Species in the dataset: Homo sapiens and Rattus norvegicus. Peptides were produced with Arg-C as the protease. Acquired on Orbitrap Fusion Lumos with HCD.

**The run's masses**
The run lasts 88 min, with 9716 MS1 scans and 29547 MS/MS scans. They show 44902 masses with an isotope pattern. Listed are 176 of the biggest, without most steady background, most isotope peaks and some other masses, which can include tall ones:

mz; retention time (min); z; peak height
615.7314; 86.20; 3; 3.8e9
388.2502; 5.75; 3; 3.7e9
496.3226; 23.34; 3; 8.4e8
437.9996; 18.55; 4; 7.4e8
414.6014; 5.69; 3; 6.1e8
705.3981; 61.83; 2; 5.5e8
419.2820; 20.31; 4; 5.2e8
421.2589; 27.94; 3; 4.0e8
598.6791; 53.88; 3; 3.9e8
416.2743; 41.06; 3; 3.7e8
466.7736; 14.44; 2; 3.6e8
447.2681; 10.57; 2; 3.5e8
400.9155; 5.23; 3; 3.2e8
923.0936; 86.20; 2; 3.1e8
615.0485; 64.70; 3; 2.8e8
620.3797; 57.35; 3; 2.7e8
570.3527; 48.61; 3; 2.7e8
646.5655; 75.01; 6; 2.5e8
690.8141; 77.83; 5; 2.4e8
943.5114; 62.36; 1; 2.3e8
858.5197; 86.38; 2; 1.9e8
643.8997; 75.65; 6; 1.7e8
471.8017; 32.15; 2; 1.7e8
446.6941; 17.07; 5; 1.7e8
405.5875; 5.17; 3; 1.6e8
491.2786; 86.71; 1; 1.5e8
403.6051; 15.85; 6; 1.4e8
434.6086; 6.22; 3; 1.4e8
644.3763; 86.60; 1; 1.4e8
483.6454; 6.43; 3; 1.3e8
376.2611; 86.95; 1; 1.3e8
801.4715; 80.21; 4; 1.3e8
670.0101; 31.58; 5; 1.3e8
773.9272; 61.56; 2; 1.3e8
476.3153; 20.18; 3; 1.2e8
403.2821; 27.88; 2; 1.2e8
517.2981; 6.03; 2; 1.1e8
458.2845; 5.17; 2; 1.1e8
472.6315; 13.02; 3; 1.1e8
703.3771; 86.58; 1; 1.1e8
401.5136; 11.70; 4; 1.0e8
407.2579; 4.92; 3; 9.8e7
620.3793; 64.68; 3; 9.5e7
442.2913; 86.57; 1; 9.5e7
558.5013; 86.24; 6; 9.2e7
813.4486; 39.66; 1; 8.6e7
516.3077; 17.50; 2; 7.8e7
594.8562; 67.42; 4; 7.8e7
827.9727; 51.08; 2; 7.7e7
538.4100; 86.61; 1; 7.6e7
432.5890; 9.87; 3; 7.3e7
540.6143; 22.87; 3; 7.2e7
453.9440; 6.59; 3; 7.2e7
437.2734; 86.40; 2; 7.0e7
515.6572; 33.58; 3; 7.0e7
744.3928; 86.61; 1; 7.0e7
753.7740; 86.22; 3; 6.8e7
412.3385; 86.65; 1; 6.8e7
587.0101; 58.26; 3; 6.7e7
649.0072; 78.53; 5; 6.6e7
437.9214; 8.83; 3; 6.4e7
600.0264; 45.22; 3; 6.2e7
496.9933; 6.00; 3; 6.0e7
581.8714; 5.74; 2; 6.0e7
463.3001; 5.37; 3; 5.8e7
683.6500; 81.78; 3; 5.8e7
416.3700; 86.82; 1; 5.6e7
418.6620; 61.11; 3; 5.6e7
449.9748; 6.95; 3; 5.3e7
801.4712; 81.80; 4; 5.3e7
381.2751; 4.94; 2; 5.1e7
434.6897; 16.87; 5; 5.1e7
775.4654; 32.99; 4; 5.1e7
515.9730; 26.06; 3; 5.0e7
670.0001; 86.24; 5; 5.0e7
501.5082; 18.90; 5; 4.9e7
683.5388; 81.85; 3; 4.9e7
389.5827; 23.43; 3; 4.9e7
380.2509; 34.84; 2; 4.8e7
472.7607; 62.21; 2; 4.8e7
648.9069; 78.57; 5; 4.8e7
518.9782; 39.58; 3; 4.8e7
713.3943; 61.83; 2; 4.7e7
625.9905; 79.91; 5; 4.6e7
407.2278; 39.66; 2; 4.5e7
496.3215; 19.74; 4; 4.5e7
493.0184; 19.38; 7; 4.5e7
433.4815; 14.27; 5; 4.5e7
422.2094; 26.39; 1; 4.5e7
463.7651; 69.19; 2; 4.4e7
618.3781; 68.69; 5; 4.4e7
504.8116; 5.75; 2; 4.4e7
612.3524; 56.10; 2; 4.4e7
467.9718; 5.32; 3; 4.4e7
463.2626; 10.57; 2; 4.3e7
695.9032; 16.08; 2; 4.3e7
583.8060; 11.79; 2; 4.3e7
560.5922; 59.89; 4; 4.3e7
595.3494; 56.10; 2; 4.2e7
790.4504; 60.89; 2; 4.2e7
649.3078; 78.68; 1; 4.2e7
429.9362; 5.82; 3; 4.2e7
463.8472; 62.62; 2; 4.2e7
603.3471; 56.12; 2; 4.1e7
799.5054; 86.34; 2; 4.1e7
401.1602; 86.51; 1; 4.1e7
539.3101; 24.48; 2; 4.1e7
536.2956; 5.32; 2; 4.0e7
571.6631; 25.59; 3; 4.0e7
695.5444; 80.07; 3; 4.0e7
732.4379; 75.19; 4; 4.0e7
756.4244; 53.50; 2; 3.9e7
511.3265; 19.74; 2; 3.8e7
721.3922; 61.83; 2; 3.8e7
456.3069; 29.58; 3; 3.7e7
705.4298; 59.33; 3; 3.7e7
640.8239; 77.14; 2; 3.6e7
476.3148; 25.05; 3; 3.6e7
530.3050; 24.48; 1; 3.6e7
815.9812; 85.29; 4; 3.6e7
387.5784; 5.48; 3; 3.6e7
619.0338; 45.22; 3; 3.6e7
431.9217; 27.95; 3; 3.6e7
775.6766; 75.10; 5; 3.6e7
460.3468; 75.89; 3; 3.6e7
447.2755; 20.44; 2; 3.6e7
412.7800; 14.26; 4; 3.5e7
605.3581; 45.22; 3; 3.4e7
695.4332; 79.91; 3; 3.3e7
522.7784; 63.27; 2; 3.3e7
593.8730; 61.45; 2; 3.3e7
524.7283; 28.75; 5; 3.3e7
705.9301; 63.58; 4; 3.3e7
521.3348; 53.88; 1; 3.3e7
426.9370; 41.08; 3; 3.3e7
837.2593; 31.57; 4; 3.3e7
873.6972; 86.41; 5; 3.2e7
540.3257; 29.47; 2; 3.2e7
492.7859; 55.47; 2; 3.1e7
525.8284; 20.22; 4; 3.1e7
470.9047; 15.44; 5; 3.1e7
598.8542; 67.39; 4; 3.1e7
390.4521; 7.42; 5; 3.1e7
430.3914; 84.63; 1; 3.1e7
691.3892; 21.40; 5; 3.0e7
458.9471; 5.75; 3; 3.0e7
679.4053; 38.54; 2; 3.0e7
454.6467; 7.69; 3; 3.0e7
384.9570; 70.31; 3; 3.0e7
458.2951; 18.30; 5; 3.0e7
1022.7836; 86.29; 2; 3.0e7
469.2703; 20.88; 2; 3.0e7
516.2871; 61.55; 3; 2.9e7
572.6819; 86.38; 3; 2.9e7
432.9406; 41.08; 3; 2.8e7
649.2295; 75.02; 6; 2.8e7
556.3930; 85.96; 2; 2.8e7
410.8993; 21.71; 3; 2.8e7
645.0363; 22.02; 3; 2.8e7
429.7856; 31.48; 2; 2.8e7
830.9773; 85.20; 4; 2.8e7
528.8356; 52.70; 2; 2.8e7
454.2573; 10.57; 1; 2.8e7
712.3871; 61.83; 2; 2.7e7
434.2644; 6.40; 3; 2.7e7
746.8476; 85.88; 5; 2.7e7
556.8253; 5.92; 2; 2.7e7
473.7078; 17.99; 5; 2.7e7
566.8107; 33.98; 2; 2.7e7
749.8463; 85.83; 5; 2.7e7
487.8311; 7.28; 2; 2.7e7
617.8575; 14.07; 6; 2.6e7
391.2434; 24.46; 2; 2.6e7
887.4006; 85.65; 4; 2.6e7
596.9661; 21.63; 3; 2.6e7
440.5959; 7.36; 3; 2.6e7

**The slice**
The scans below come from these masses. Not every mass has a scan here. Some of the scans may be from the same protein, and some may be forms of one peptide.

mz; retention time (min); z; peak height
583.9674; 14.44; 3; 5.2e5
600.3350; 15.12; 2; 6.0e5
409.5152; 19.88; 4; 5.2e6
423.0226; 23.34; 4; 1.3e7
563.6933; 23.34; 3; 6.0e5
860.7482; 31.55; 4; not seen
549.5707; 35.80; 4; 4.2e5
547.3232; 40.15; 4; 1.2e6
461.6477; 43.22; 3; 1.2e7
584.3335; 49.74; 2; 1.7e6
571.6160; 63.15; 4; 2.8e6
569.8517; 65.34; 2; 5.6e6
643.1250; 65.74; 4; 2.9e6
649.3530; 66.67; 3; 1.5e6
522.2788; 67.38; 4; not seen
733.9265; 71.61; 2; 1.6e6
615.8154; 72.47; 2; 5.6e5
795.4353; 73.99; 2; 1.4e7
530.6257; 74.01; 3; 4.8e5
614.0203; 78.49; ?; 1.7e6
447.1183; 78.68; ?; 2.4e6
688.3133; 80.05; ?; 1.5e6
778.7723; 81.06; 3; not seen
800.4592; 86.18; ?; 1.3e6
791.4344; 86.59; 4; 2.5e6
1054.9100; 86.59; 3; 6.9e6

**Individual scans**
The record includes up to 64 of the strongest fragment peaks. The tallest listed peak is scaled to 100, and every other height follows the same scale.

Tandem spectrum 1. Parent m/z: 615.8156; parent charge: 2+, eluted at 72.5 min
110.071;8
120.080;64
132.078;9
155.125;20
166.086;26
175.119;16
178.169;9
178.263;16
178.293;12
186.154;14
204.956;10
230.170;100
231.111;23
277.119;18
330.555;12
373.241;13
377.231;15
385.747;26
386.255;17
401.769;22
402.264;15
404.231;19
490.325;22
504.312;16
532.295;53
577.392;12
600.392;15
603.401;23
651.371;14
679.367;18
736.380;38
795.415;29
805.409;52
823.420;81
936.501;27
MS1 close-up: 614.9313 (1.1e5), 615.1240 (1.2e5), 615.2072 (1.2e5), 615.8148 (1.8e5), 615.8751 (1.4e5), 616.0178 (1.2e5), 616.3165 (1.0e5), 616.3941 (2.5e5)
First choice: (+229.16)-SSQFGSLEF
Conf.: very strong
Next best: none found
Source protein: Anaphase-promoting complex subunit CDC26 (CDC26, Q8NHZ8, Homo sapiens)
Fragment assignments: 230.170 [cleaved tag], 823.420 [b6], 120.080 [imm F], 532.295 [b3], 805.409 [b6-H2O], 736.380 [b5], 936.501 [b7], 166.086 [y1], 404.231 [b2], 679.367 [b4], 277.119 [y2-H2O], 651.371 [a4]

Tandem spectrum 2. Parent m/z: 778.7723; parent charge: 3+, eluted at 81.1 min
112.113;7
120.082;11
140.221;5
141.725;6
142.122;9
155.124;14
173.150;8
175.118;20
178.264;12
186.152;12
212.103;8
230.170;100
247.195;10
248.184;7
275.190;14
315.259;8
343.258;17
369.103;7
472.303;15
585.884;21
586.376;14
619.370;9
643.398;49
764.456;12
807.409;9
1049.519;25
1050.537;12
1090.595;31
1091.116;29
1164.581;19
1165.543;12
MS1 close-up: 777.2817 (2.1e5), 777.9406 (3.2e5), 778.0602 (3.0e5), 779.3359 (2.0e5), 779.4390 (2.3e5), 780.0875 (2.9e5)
First choice: (+229.16)-LELK(+229.16)LDDIEEFENIR
Conf.: strong
Next best: none found
Source protein: Anaphase-promoting complex subunit CDC26 (CDC26, Q8NHZ8, Homo sapiens)
Fragment assignments: 230.170 [cleaved tag], 643.398 [b7^2], 1049.519 [y8], 585.884 [b6^2], 175.118 [y1], 1164.581 [y9], 343.258 [b1], 472.303 [b2], 764.456 [b9^2], 120.082 [imm F], 807.409 [y6], 315.259 [a1]

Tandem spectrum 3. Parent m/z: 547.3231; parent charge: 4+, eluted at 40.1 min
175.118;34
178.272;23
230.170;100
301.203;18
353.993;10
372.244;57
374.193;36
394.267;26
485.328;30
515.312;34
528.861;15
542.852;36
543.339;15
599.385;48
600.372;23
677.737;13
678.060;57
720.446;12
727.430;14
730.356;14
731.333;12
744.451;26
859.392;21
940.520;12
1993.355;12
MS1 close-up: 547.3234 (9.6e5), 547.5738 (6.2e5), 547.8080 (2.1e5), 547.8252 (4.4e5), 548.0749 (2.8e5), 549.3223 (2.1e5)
First choice: (+229.16)-AAINQK(+229.16)LIETGERER
Conf.: very strong
Next best: none found
Source protein: Transcription and mRNA export factor ENY2 (ENY2, Q9NPA8, Homo sapiens)
Fragment assignments: 230.170 [cleaved tag], 372.244 [b2], 599.385 [b7^2], 374.193 [y6^2], 542.852 [b6^2], 175.118 [y1], 485.328 [b3], 859.392 [y7-NH3], 301.203 [b1], 730.356 [y6-NH3], 727.430 [b5], 720.446 [b9^2]

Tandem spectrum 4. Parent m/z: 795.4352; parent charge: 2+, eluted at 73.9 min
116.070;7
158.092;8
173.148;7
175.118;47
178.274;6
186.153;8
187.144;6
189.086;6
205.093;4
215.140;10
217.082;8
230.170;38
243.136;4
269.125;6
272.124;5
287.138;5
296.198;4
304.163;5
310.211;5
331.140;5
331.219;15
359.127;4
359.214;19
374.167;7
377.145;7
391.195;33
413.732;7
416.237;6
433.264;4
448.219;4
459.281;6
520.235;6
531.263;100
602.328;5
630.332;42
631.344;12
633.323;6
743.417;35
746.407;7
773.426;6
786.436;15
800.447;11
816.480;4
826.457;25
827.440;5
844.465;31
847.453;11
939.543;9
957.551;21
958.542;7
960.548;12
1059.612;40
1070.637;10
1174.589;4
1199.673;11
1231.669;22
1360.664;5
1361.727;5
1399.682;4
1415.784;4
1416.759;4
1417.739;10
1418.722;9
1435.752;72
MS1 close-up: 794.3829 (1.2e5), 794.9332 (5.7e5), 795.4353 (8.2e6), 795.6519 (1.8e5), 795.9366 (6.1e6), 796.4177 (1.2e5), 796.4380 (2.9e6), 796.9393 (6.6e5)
First choice: (+229.16)-EGDVLTLLESER
Conf.: very strong
Next best: none found
Source protein: Small ribosomal subunit protein eS28 (RPS28, P62857, Homo sapiens)
Fragment assignments: 531.263 [b3], 175.118 [y1], 630.332 [b4], 1059.612 [y9], 230.170 [cleaved tag], 743.417 [b5], 391.195 [y3], 844.465 [b6], 826.457 [b6-H2O], 1231.669 [y11], 957.551 [b7], 359.214 [b1], 331.219 [a1], 786.436 [precursor-H2O^2], 960.548 [y8], 1199.673 [b9], 847.453 [y7], 1070.637 [b8], 215.140 [internal-LT], 939.543 [b7-H2O], 158.092 [y1-NH3], 217.082 [internal-ES], 374.167 [y3-NH3], 746.407 [y6], 187.144 [internal-LT-CO], 416.237 [b2], 520.235 [y4], 189.086 [internal-ES-CO], 633.323 [y5], 287.138 [y2-NH3], 304.163 [y2], 272.124 [internal-GDV], 243.136 [internal-LE]

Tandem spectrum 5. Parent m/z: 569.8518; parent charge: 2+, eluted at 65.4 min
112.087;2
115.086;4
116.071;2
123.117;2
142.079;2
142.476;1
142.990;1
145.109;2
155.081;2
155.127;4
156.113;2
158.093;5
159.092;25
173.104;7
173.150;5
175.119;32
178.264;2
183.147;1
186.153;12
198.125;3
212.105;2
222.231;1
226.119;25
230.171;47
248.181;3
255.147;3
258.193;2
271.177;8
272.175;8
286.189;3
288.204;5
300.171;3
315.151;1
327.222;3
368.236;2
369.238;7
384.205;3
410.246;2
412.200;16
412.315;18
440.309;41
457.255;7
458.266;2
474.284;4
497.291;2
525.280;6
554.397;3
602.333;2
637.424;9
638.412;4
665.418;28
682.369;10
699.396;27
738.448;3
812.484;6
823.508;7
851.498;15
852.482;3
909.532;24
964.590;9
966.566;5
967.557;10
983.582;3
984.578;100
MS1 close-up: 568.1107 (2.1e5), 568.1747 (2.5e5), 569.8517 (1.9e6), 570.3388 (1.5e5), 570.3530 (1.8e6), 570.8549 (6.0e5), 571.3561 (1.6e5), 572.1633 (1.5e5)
First choice: (+229.16)-PIPQWIR
Conf.: very strong
Next best: none found
Source protein: Putative ribosomal protein eL39-like 5 (RPL39P5, Q59GN2, Homo sapiens) (or a close relative)
Fragment assignments: 230.171 [cleaved tag], 440.309 [b2], 175.119 [y1], 665.418 [b4], 699.396 [y5], 159.092 [imm W], 226.119 [internal-PQ], 412.315 [a2], 412.200 [internal-PQW], 851.498 [b5], 682.369 [y5-NH3], 637.424 [a4], 964.590 [b6], 272.175 [internal-WI-CO], 271.177 [y2-NH3], 823.508 [a5], 457.255 [y3-NH3], 525.280 [internal-IPQW], 812.484 [y6], 288.204 [y2], 158.093 [y1-NH3], 474.284 [y3], 300.171 [internal-WI], 198.125 [internal-PQ-CO], 327.222 [b1], 112.087 [imm R-NH3], 602.333 [y4]

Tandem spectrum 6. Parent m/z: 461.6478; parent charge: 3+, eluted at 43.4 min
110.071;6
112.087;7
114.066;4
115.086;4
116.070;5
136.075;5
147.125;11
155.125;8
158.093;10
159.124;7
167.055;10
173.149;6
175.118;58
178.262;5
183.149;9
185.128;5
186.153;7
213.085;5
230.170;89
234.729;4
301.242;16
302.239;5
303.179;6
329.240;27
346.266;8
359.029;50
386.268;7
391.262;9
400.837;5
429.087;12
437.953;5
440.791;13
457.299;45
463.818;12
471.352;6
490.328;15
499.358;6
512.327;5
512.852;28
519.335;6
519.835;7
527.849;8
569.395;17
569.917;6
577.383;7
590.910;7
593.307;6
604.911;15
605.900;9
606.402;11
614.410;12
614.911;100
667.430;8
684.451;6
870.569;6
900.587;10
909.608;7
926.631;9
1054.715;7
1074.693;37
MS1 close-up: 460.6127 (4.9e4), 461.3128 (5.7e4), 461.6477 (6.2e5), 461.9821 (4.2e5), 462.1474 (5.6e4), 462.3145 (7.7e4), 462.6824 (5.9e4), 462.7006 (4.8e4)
First choice: (+229.16)-VQPIK(+229.16)LAR
Conf.: very strong
Next best: none found
Source protein: Small ribosomal subunit protein eS28 (RPS28, P62857, Homo sapiens)
Fragment assignments: 230.170 [cleaved tag], 175.118 [y1], 457.299 [b2], 512.852 [b5^2], 329.240 [b1], 569.395 [b6^2], 301.242 [a1], 604.911 [b7^2], 463.818 [y6^2], 158.093 [y1-NH3], 926.631 [y6], 527.849 [y7^2], 667.430 [b4], 909.608 [y6-NH3], 519.835 [y7-NH3^2+i], 112.087 [imm R-NH3], 519.335 [y7-NH3^2]

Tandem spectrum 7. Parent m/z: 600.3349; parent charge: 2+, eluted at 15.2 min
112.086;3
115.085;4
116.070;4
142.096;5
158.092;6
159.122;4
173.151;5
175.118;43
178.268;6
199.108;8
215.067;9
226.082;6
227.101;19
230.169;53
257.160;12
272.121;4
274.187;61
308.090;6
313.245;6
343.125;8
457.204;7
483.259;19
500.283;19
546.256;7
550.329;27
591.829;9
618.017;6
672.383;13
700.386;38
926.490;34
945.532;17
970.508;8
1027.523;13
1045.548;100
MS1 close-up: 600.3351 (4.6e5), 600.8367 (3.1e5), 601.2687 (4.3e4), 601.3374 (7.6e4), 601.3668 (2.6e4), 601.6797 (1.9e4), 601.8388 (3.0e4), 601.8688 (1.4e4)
First choice: no peptide assigned

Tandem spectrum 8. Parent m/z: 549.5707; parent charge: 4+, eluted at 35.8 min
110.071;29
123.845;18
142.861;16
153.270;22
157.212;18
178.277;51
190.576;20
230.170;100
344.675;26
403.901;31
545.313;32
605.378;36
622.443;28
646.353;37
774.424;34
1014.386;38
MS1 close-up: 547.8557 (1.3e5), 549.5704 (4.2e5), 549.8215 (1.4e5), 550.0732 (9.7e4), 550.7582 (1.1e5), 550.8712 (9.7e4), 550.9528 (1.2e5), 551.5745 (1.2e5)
First choice: (+229.16)-LEGHK(+229.16)EGIVQTEQIR
Conf.: moderate
Next best: none found
Source protein: Parafibromin (CDC73, Q6P1J9, Homo sapiens), if the peptide is right
Fragment assignments: 230.170 [cleaved tag], 646.353 [y5], 774.424 [y6], 545.313 [y4], 403.901 [b7^3], 110.071 [imm H]

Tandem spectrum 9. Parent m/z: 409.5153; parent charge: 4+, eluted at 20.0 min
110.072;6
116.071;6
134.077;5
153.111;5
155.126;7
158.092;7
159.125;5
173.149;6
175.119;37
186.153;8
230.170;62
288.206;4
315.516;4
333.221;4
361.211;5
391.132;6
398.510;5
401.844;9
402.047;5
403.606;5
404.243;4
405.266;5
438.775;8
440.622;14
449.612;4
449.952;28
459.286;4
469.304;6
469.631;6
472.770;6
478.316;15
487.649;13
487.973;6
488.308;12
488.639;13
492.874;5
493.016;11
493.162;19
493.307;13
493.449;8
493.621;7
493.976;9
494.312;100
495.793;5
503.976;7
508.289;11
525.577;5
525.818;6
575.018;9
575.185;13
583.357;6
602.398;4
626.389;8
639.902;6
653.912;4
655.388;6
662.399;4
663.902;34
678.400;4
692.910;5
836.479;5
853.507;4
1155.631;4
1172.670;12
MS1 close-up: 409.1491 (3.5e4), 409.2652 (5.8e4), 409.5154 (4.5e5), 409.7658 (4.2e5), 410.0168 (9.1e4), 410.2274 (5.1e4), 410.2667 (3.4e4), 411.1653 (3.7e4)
First choice: (+229.16)-MK(+229.16)TGNK(+229.16)IR
Conf.: very strong
Next best: none found
Source protein: Putative ribosomal protein eL39-like 5 (RPL39P5, Q59GN2, Homo sapiens) (or a close relative)
Fragment assignments: 230.170 [cleaved tag], 175.119 [y1], 449.952 [b6^3], 487.649 [b7^3], 438.775 [b4^2], 158.092 [y1-NH3], 495.793 [b5^2], 361.211 [b1], 459.286 [y6^2], 333.221 [a1], 288.206 [y2]

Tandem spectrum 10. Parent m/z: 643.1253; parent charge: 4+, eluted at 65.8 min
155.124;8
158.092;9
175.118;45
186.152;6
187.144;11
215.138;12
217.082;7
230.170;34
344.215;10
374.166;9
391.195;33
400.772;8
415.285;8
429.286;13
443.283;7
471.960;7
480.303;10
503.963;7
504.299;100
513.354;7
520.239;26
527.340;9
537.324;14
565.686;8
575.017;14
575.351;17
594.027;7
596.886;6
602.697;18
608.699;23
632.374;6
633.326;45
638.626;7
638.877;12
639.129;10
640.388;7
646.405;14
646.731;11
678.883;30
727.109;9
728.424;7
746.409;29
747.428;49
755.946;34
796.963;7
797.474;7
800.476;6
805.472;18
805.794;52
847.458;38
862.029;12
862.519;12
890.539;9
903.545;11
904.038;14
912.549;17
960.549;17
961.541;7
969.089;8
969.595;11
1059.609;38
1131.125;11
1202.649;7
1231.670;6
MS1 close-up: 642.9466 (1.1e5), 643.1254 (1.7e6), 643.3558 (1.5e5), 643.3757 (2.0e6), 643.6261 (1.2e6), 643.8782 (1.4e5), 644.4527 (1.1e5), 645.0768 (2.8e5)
Against scan 4, the neutral mass is about 979.62 Da heavier. Shared peaks include scan 4's y3, y4, y5, y6, y7, y8, y9 and y11.
First choice: (+229.16)-NVK(+229.16)GPVREGDVLTLLESER
Conf.: very strong
Next best: none found
Source protein: Small ribosomal subunit protein eS28 (RPS28, P62857, Homo sapiens)
Fragment assignments: 504.299 [b10^3], 747.428 [b10-NH3^2], 175.118 [y1], 633.326 [y5], 847.458 [y7], 1059.609 [y9], 230.170 [cleaved tag], 755.946 [b10^2], 391.195 [y3], 746.409 [y6], 520.239 [y4], 608.699 [b13^3], 805.472 [b11^2], 575.351 [b12^3+i], 912.549 [b13^2], 960.549 [y8], 646.405 [b14^3], 575.017 [b12^3], 904.038 [b13-NH3^2], 537.324 [b11^3], 429.286 [b4^2], 638.877 [precursor-NH3^4], 215.138 [internal-LT], 862.029 [b12^2], 969.595 [b14^2+i], 903.545 [b13-H2O^2], 187.144 [internal-LT-CO], 344.215 [b1], 639.129 [precursor-NH3^4+i], 727.109 [b16^3], 158.092 [y1-NH3], 374.166 [y3-NH3], 527.340 [b6^2], 415.285 [a2], 400.772 [b3^2], 969.089 [b14^2], 443.283 [b2], 796.963 [b11-NH3^2], 638.626 [precursor-H2O^4], 217.082 [internal-ES], 596.886 [b7-NH3^2], 1231.670 [y11]

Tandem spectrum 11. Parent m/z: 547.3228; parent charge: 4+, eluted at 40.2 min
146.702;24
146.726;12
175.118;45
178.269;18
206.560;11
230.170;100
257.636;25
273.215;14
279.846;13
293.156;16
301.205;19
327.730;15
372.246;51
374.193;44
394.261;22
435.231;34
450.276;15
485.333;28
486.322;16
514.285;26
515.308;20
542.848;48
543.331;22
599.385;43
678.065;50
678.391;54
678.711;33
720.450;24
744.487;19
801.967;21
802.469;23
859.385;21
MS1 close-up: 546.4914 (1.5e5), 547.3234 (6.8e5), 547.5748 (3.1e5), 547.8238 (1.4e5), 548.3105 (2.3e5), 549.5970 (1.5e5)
The same precursor as scan 3 and at about the same time. Shared peaks include scan 3's b1, b2, b3, b6^2, b7^2, b9^2, y1 and y6^2.
First choice: (+229.16)-AAINQK(+229.16)LIETGERER
Conf.: very strong
Next best: none found
Source protein: Transcription and mRNA export factor ENY2 (ENY2, Q9NPA8, Homo sapiens)
Fragment assignments: 230.170 [cleaved tag], 372.246 [b2], 542.848 [b6^2], 175.118 [y1], 374.193 [y6^2], 599.385 [b7^2], 485.333 [b3], 720.450 [b9^2], 859.385 [y7-NH3], 301.205 [b1], 273.215 [a1]

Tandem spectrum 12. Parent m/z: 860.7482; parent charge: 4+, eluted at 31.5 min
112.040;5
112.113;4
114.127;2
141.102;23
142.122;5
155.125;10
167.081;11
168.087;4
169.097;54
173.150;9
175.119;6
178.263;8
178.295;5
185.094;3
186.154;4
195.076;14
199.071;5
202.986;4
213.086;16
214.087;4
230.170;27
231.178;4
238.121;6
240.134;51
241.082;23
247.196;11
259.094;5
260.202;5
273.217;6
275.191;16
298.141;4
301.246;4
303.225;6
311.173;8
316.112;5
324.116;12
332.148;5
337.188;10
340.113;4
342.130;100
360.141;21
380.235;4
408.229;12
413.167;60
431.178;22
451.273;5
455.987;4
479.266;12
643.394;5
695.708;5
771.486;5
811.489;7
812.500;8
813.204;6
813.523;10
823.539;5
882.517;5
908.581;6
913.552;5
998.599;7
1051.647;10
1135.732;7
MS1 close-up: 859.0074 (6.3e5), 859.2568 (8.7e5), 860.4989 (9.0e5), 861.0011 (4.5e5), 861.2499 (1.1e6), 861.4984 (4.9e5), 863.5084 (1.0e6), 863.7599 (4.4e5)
First choice: no reliable match

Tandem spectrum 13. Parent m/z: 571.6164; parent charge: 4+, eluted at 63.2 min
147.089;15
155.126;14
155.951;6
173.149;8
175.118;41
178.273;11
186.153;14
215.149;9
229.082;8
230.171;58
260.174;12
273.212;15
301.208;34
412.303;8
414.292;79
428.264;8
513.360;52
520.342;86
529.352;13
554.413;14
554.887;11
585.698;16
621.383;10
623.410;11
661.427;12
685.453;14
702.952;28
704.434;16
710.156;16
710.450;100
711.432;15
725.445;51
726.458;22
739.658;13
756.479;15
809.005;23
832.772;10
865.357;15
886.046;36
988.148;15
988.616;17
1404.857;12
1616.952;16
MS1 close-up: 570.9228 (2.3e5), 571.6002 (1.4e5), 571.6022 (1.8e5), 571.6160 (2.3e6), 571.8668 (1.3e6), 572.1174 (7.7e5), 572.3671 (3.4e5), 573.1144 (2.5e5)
First choice: (+229.16)-ALVPDSVK(+229.16)K(+229.16)ELLQR
Conf.: very strong
Next best: none found
Source protein: Transcription and mRNA export factor ENY2 (ENY2, Q9NPA8, Homo sapiens)
Fragment assignments: 520.342 [y9^3], 414.292 [b2], 230.171 [cleaved tag], 513.360 [b3], 725.445 [b5], 175.118 [y1], 886.046 [y11^2], 301.208 [b1], 585.698 [b10^3], 273.212 [a1], 529.352 [y4], 623.410 [b11^3]

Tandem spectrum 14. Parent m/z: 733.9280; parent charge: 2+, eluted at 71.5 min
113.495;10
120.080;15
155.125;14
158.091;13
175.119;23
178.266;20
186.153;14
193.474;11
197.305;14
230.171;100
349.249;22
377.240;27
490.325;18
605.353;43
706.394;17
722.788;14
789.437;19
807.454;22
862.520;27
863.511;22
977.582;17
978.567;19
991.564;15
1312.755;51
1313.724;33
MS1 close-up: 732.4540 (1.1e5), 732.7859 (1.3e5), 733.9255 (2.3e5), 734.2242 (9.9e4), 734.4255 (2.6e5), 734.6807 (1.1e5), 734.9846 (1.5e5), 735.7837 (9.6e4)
First choice: (+229.16)-FIDTTLAITSR
Conf.: strong
Next best: none found
Source protein: Mitochondrial import inner membrane translocase subunit Tim8 B (TIMM8B, Q9Y5J9, Homo sapiens)
Fragment assignments: 230.171 [cleaved tag], 605.353 [b3], 377.240 [b1], 175.119 [y1], 807.454 [b5], 349.249 [a1], 789.437 [b5-H2O], 490.325 [b2], 706.394 [b4], 991.564 [b7], 120.080 [imm F], 158.091 [y1-NH3]

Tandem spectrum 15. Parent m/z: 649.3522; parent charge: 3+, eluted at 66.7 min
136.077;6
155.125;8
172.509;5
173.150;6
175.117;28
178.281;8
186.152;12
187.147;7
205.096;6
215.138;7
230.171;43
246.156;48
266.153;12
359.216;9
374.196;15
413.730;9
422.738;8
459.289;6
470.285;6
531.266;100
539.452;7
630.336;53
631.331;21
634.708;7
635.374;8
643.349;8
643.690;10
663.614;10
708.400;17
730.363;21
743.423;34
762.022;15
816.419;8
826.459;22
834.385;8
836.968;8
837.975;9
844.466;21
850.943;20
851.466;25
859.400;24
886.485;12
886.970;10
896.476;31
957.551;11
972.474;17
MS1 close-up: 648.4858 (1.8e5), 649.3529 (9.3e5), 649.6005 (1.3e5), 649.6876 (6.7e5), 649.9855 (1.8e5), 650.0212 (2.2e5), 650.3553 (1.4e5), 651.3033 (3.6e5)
Relative to scan 4, this peptide measures about 356.18 Da heavier. The peaks in common include scan 4's b1, b3, b4, b5, b6, b7 and y1.
First choice: (+229.16)-EGDVLTLLESEREAR
Conf.: very strong
Next best: none found
Source protein: Small ribosomal subunit protein eS28 (RPS28, P62857, Homo sapiens)
Fragment assignments: 531.266 [b3], 630.336 [b4], 246.156 [y2], 230.171 [cleaved tag], 743.423 [b5], 175.117 [y1], 859.400 [y7-NH3], 826.459 [b6-H2O], 730.363 [y6-NH3], 844.466 [b6], 850.943 [b13^2], 708.400 [y12^2], 972.474 [y8-NH3], 374.196 [y6^2], 886.485 [b14^2], 266.153 [y4^2], 957.551 [b7], 643.690 [precursor-NH3^3], 359.216 [b1], 643.349 [precursor-H2O^3], 187.147 [internal-LT-CO], 215.138 [internal-LT]

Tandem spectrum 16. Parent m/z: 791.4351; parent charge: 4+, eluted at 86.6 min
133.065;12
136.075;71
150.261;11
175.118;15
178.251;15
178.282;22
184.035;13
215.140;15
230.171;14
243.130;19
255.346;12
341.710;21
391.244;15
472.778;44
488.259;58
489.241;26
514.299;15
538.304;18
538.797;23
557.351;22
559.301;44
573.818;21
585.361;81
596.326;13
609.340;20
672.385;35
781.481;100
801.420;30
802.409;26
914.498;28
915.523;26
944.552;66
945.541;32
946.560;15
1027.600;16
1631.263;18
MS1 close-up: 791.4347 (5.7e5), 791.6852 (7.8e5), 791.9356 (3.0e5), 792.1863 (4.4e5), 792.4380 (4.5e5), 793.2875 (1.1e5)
First choice: (+229.16)-VGAGAPVYMAAVLEYLTAEILELAGNAAR
Conf.: strong
Next best: none found
Source protein: Histone H2A type 2-A (H2AC18, Q6FI13, Homo sapiens) (or a close relative)
Fragment assignments: 781.481 [b7], 585.361 [b5], 136.075 [imm Y], 944.552 [b8], 488.259 [y5], 559.301 [y6], 672.385 [y7], 801.420 [y8], 914.498 [y9], 1027.600 [y10], 215.140 [internal-LT], 514.299 [y10^2], 175.118 [y1], 230.171 [cleaved tag]

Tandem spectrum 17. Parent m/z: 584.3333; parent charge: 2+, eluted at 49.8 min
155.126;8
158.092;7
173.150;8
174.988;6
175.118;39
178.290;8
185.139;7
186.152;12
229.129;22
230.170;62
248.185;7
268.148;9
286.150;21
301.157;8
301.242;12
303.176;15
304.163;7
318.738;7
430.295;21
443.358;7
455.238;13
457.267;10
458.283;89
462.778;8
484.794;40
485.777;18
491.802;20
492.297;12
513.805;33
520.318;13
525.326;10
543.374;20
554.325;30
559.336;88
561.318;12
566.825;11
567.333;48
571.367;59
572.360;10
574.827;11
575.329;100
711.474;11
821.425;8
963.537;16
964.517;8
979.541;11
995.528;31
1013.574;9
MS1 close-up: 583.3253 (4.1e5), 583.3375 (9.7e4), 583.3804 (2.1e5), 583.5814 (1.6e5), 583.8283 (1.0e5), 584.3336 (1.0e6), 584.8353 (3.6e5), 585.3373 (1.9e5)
First choice: unknown

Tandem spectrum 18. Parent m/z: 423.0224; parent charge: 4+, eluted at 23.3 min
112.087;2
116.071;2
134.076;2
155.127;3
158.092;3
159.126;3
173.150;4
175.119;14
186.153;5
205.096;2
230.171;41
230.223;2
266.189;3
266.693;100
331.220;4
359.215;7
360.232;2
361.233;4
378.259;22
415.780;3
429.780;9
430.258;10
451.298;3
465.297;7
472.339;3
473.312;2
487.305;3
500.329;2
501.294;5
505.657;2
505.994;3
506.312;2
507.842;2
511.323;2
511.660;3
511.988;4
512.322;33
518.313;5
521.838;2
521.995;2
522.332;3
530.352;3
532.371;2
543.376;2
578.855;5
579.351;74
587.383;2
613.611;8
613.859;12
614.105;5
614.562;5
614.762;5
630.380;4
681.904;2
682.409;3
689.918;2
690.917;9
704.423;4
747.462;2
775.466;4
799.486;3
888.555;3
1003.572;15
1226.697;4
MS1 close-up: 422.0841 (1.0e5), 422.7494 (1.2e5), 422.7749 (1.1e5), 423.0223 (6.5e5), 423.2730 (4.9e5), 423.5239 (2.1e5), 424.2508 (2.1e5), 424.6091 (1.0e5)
First choice: (+229.16)-EAAK(+229.16)ALDK(+229.16)R
Conf.: very strong
Next best: none found
Source protein: Small ribosomal subunit protein eS12 (RPS12, P25398, Homo sapiens)
Fragment assignments: 266.693 [y2^2], 579.351 [b7^2], 230.171 [cleaved tag], 175.119 [y1], 430.258 [b2], 429.780 [b4^2], 359.215 [b1], 465.297 [b5^2], 501.294 [b3], 331.220 [a1], 630.380 [y3-NH3], 158.092 [y1-NH3], 505.994 [b8^3+i], 505.657 [b8^3], 521.838 [b6^2], 532.371 [y2], 112.087 [imm R-NH3]

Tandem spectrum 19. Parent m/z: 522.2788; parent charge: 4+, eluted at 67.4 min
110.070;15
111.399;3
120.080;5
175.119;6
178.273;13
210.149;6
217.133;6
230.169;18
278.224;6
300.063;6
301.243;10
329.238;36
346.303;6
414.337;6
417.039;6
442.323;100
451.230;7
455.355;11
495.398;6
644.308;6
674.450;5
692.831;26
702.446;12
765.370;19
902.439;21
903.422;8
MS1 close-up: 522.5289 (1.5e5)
First choice: (+229.16)-VLPYPFTHHWQFER
Conf.: very strong
Next best: none found
Source protein: U3 small nucleolar RNA-associated protein 14 homolog A (UTP14A, Q9BVJ6, Homo sapiens)
Fragment assignments: 442.323 [b2], 329.238 [b1], 692.831 [y10^2], 765.370 [y5], 230.169 [cleaved tag], 110.070 [imm H], 702.446 [b4], 301.243 [a1], 451.230 [y3], 175.119 [y1], 644.308 [y9^2], 120.080 [imm F]

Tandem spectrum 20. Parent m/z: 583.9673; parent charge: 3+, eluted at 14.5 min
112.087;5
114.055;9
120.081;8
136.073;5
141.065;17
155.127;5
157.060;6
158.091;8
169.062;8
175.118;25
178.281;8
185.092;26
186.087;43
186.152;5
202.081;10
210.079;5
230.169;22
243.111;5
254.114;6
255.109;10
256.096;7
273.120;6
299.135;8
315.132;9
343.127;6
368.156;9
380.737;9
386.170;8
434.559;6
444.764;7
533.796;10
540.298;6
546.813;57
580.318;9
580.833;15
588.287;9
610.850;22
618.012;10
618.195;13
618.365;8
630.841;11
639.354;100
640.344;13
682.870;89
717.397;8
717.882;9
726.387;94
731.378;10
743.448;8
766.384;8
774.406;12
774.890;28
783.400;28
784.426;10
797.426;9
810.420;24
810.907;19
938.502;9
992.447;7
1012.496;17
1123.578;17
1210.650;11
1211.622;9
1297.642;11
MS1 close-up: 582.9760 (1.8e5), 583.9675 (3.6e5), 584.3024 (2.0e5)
First choice: (+42.01)-AANSSGQGFQNK(+229.16)NR
Conf.: very strong
Next best: none found
Source protein: SOSS complex subunit C (INIP, Q9NRY2, Homo sapiens)
Fragment assignments: 639.354 [y9^2], 726.387 [y11^2], 682.870 [y10^2], 546.813 [y7^2], 186.087 [internal-AN], 783.400 [y12^2], 774.890 [y12-NH3^2], 185.092 [b2], 175.118 [y1], 810.420 [y13-NH3^2], 230.169 [cleaved tag], 610.850 [y8^2], 774.406 [y12-H2O^2], 630.841 [y9-NH3^2], 731.378 [b12^2], 255.109 [internal-ANS-H2O], 114.055 [b1], 368.156 [b4-H2O], 717.882 [y11-NH3^2], 380.737 [y4^2], 386.170 [b4], 743.448 [y4-NH3], 158.091 [y1-NH3], 120.081 [imm F], 299.135 [b3], 444.764 [y5^2], 273.120 [internal-ANS], 243.111 [internal-QN], 112.087 [imm R-NH3]

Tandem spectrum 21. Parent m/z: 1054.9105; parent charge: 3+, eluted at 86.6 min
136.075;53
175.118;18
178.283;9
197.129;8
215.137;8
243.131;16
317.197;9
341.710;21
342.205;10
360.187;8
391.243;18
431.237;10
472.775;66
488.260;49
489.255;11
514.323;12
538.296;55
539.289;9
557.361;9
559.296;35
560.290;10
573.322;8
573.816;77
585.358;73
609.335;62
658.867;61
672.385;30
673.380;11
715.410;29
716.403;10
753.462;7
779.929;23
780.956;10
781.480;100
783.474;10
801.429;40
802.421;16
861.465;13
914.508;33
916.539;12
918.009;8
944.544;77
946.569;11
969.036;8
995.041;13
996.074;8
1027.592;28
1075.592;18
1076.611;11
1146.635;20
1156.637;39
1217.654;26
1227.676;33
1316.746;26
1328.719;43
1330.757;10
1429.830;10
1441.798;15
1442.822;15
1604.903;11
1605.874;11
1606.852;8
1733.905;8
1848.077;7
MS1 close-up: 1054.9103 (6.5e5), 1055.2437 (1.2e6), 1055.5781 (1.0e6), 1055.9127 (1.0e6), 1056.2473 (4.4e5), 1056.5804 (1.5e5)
The same neutral mass as scan 16, in a different charge state and at about the same time. The peaks in common include that scan's b8, y1, y5, y6, y7, y8, y9 and y10.
First choice: (+229.16)-VGAGAPVYMAAVLEYLTAEILELAGNAAR
Conf.: very strong
Next best: none found
Source protein: Histone H2A type 2-A (H2AC18, Q6FI13, Homo sapiens) (or a close relative)
Fragment assignments: 781.480 [b7], 944.544 [b8], 585.358 [b5], 136.075 [imm Y], 488.260 [y5], 1328.719 [y13], 801.429 [y8], 1156.637 [y11], 559.296 [y6], 1227.676 [y12], 914.508 [y9], 672.385 [y7], 1027.592 [y10], 1217.654 [b11], 1316.746 [b12], 1146.635 [b10], 1075.592 [b9], 175.118 [y1], 1441.798 [y14], 514.323 [b4], 1429.830 [b13], 342.205 [internal-VLE], 431.237 [y4], 557.361 [a5], 317.197 [y3], 197.129 [internal-PV], 1733.905 [y16]

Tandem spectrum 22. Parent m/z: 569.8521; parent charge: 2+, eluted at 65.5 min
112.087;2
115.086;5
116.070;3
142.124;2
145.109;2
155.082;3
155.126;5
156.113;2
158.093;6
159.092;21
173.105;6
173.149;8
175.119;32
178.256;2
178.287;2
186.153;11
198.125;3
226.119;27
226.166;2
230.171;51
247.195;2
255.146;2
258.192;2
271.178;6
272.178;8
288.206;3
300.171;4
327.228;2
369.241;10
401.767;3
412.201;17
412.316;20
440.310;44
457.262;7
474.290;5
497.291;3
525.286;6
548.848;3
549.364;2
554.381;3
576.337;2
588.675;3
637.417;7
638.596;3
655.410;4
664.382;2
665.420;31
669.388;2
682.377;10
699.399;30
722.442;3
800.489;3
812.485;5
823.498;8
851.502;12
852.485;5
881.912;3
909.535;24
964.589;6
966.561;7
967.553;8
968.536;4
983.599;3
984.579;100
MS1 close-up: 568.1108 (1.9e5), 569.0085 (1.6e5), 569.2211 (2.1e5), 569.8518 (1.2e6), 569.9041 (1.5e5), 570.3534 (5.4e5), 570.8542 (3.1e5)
Same precursor as scan 5 and at about the same time. Recurring here: scan 5's b4, b5, b6, y1, y2, y3, y5 and y6.
First choice: (+229.16)-PIPQWIR
Conf.: strong
Next best: none found
Source protein: Putative ribosomal protein eL39-like 5 (RPL39P5, Q59GN2, Homo sapiens) (or a close relative)
Fragment assignments: 230.171 [cleaved tag], 440.310 [b2], 175.119 [y1], 665.420 [b4], 699.399 [y5], 159.092 [imm W], 412.316 [a2], 412.201 [internal-PQW], 851.502 [b5], 682.377 [y5-NH3], 457.262 [y3-NH3], 271.178 [y2-NH3], 964.589 [b6], 525.286 [internal-IPQW], 158.093 [y1-NH3], 474.290 [y3], 812.485 [y6], 288.206 [y2], 327.228 [b1], 112.087 [imm R-NH3]

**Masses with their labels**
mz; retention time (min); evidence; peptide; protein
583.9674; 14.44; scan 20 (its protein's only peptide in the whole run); (+42.01)-AANSSGQGFQNK(+229.16)NR; INIP (rests on one peptide)
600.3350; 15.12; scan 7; unassigned; -
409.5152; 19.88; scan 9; (+229.16)-MK(+229.16)TGNK(+229.16)IR; RPL39P5 (or a close relative)
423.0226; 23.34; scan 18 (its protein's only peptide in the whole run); (+229.16)-EAAK(+229.16)ALDK(+229.16)R; RPS12 (rests on one peptide)
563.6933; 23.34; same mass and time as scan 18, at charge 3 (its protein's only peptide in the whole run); (+229.16)-EAAK(+229.16)ALDK(+229.16)R; RPS12 (rests on one peptide)
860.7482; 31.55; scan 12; unassigned; -
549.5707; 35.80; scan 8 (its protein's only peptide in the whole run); (+229.16)-LEGHK(+229.16)EGIVQTEQIR (uncertain); CDC73, if the peptide is right (rests on one peptide)
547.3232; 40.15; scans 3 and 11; (+229.16)-AAINQK(+229.16)LIETGERER; ENY2
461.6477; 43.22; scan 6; (+229.16)-VQPIK(+229.16)LAR; RPS28
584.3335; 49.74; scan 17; unassigned; -
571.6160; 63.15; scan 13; (+229.16)-ALVPDSVK(+229.16)K(+229.16)ELLQR; ENY2
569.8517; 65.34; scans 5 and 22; (+229.16)-PIPQWIR; RPL39P5 (or a close relative)
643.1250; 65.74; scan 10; (+229.16)-NVK(+229.16)GPVREGDVLTLLESER; RPS28
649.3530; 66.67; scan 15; (+229.16)-EGDVLTLLESEREAR; RPS28
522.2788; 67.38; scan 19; (+229.16)-VLPYPFTHHWQFER; UTP14A
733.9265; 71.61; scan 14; (+229.16)-FIDTTLAITSR; TIMM8B
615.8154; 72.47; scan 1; (+229.16)-SSQFGSLEF; CDC26
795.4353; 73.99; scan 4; (+229.16)-EGDVLTLLESER; RPS28
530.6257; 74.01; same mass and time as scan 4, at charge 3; (+229.16)-EGDVLTLLESER; RPS28
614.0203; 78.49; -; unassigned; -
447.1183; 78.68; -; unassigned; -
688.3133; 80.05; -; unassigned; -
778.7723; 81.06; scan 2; (+229.16)-LELK(+229.16)LDDIEEFENIR; CDC26
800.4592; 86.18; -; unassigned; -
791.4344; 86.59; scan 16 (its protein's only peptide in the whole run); (+229.16)-VGAGAPVYMAAVLEYLTAEILELAGNAAR; H2AC18 (or a close relative) (rests on one peptide)
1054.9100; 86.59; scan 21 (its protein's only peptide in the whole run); (+229.16)-VGAGAPVYMAAVLEYLTAEILELAGNAAR; H2AC18 (or a close relative) (rests on one peptide)

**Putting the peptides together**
- Scans 1 and 2: 2 peptides of Anaphase-promoting complex subunit CDC26 (CDC26, Q8NHZ8, Homo sapiens). These scans cover residues 9-23 and 77-85 of its 85 residues.
- Scans 3, 11 and 13: 2 peptides of Transcription and mRNA export factor ENY2 (ENY2, Q9NPA8, Homo sapiens). These scans cover residues 14-28 and 77-90 of its 101 residues.
- Scans 4, 6, 10 and 15: 4 peptides of Small ribosomal subunit protein eS28 (RPS28, P62857, Homo sapiens). These scans cover residues 6-13 and 45-66 of its 69 residues.
- Scans 5, 9 and 22: 2 peptides of Putative ribosomal protein eL39-like 5 (RPL39P5, Q59GN2, Homo sapiens). These scans cover residues 22-36 of its 51 residues. Each could also come from a close relative.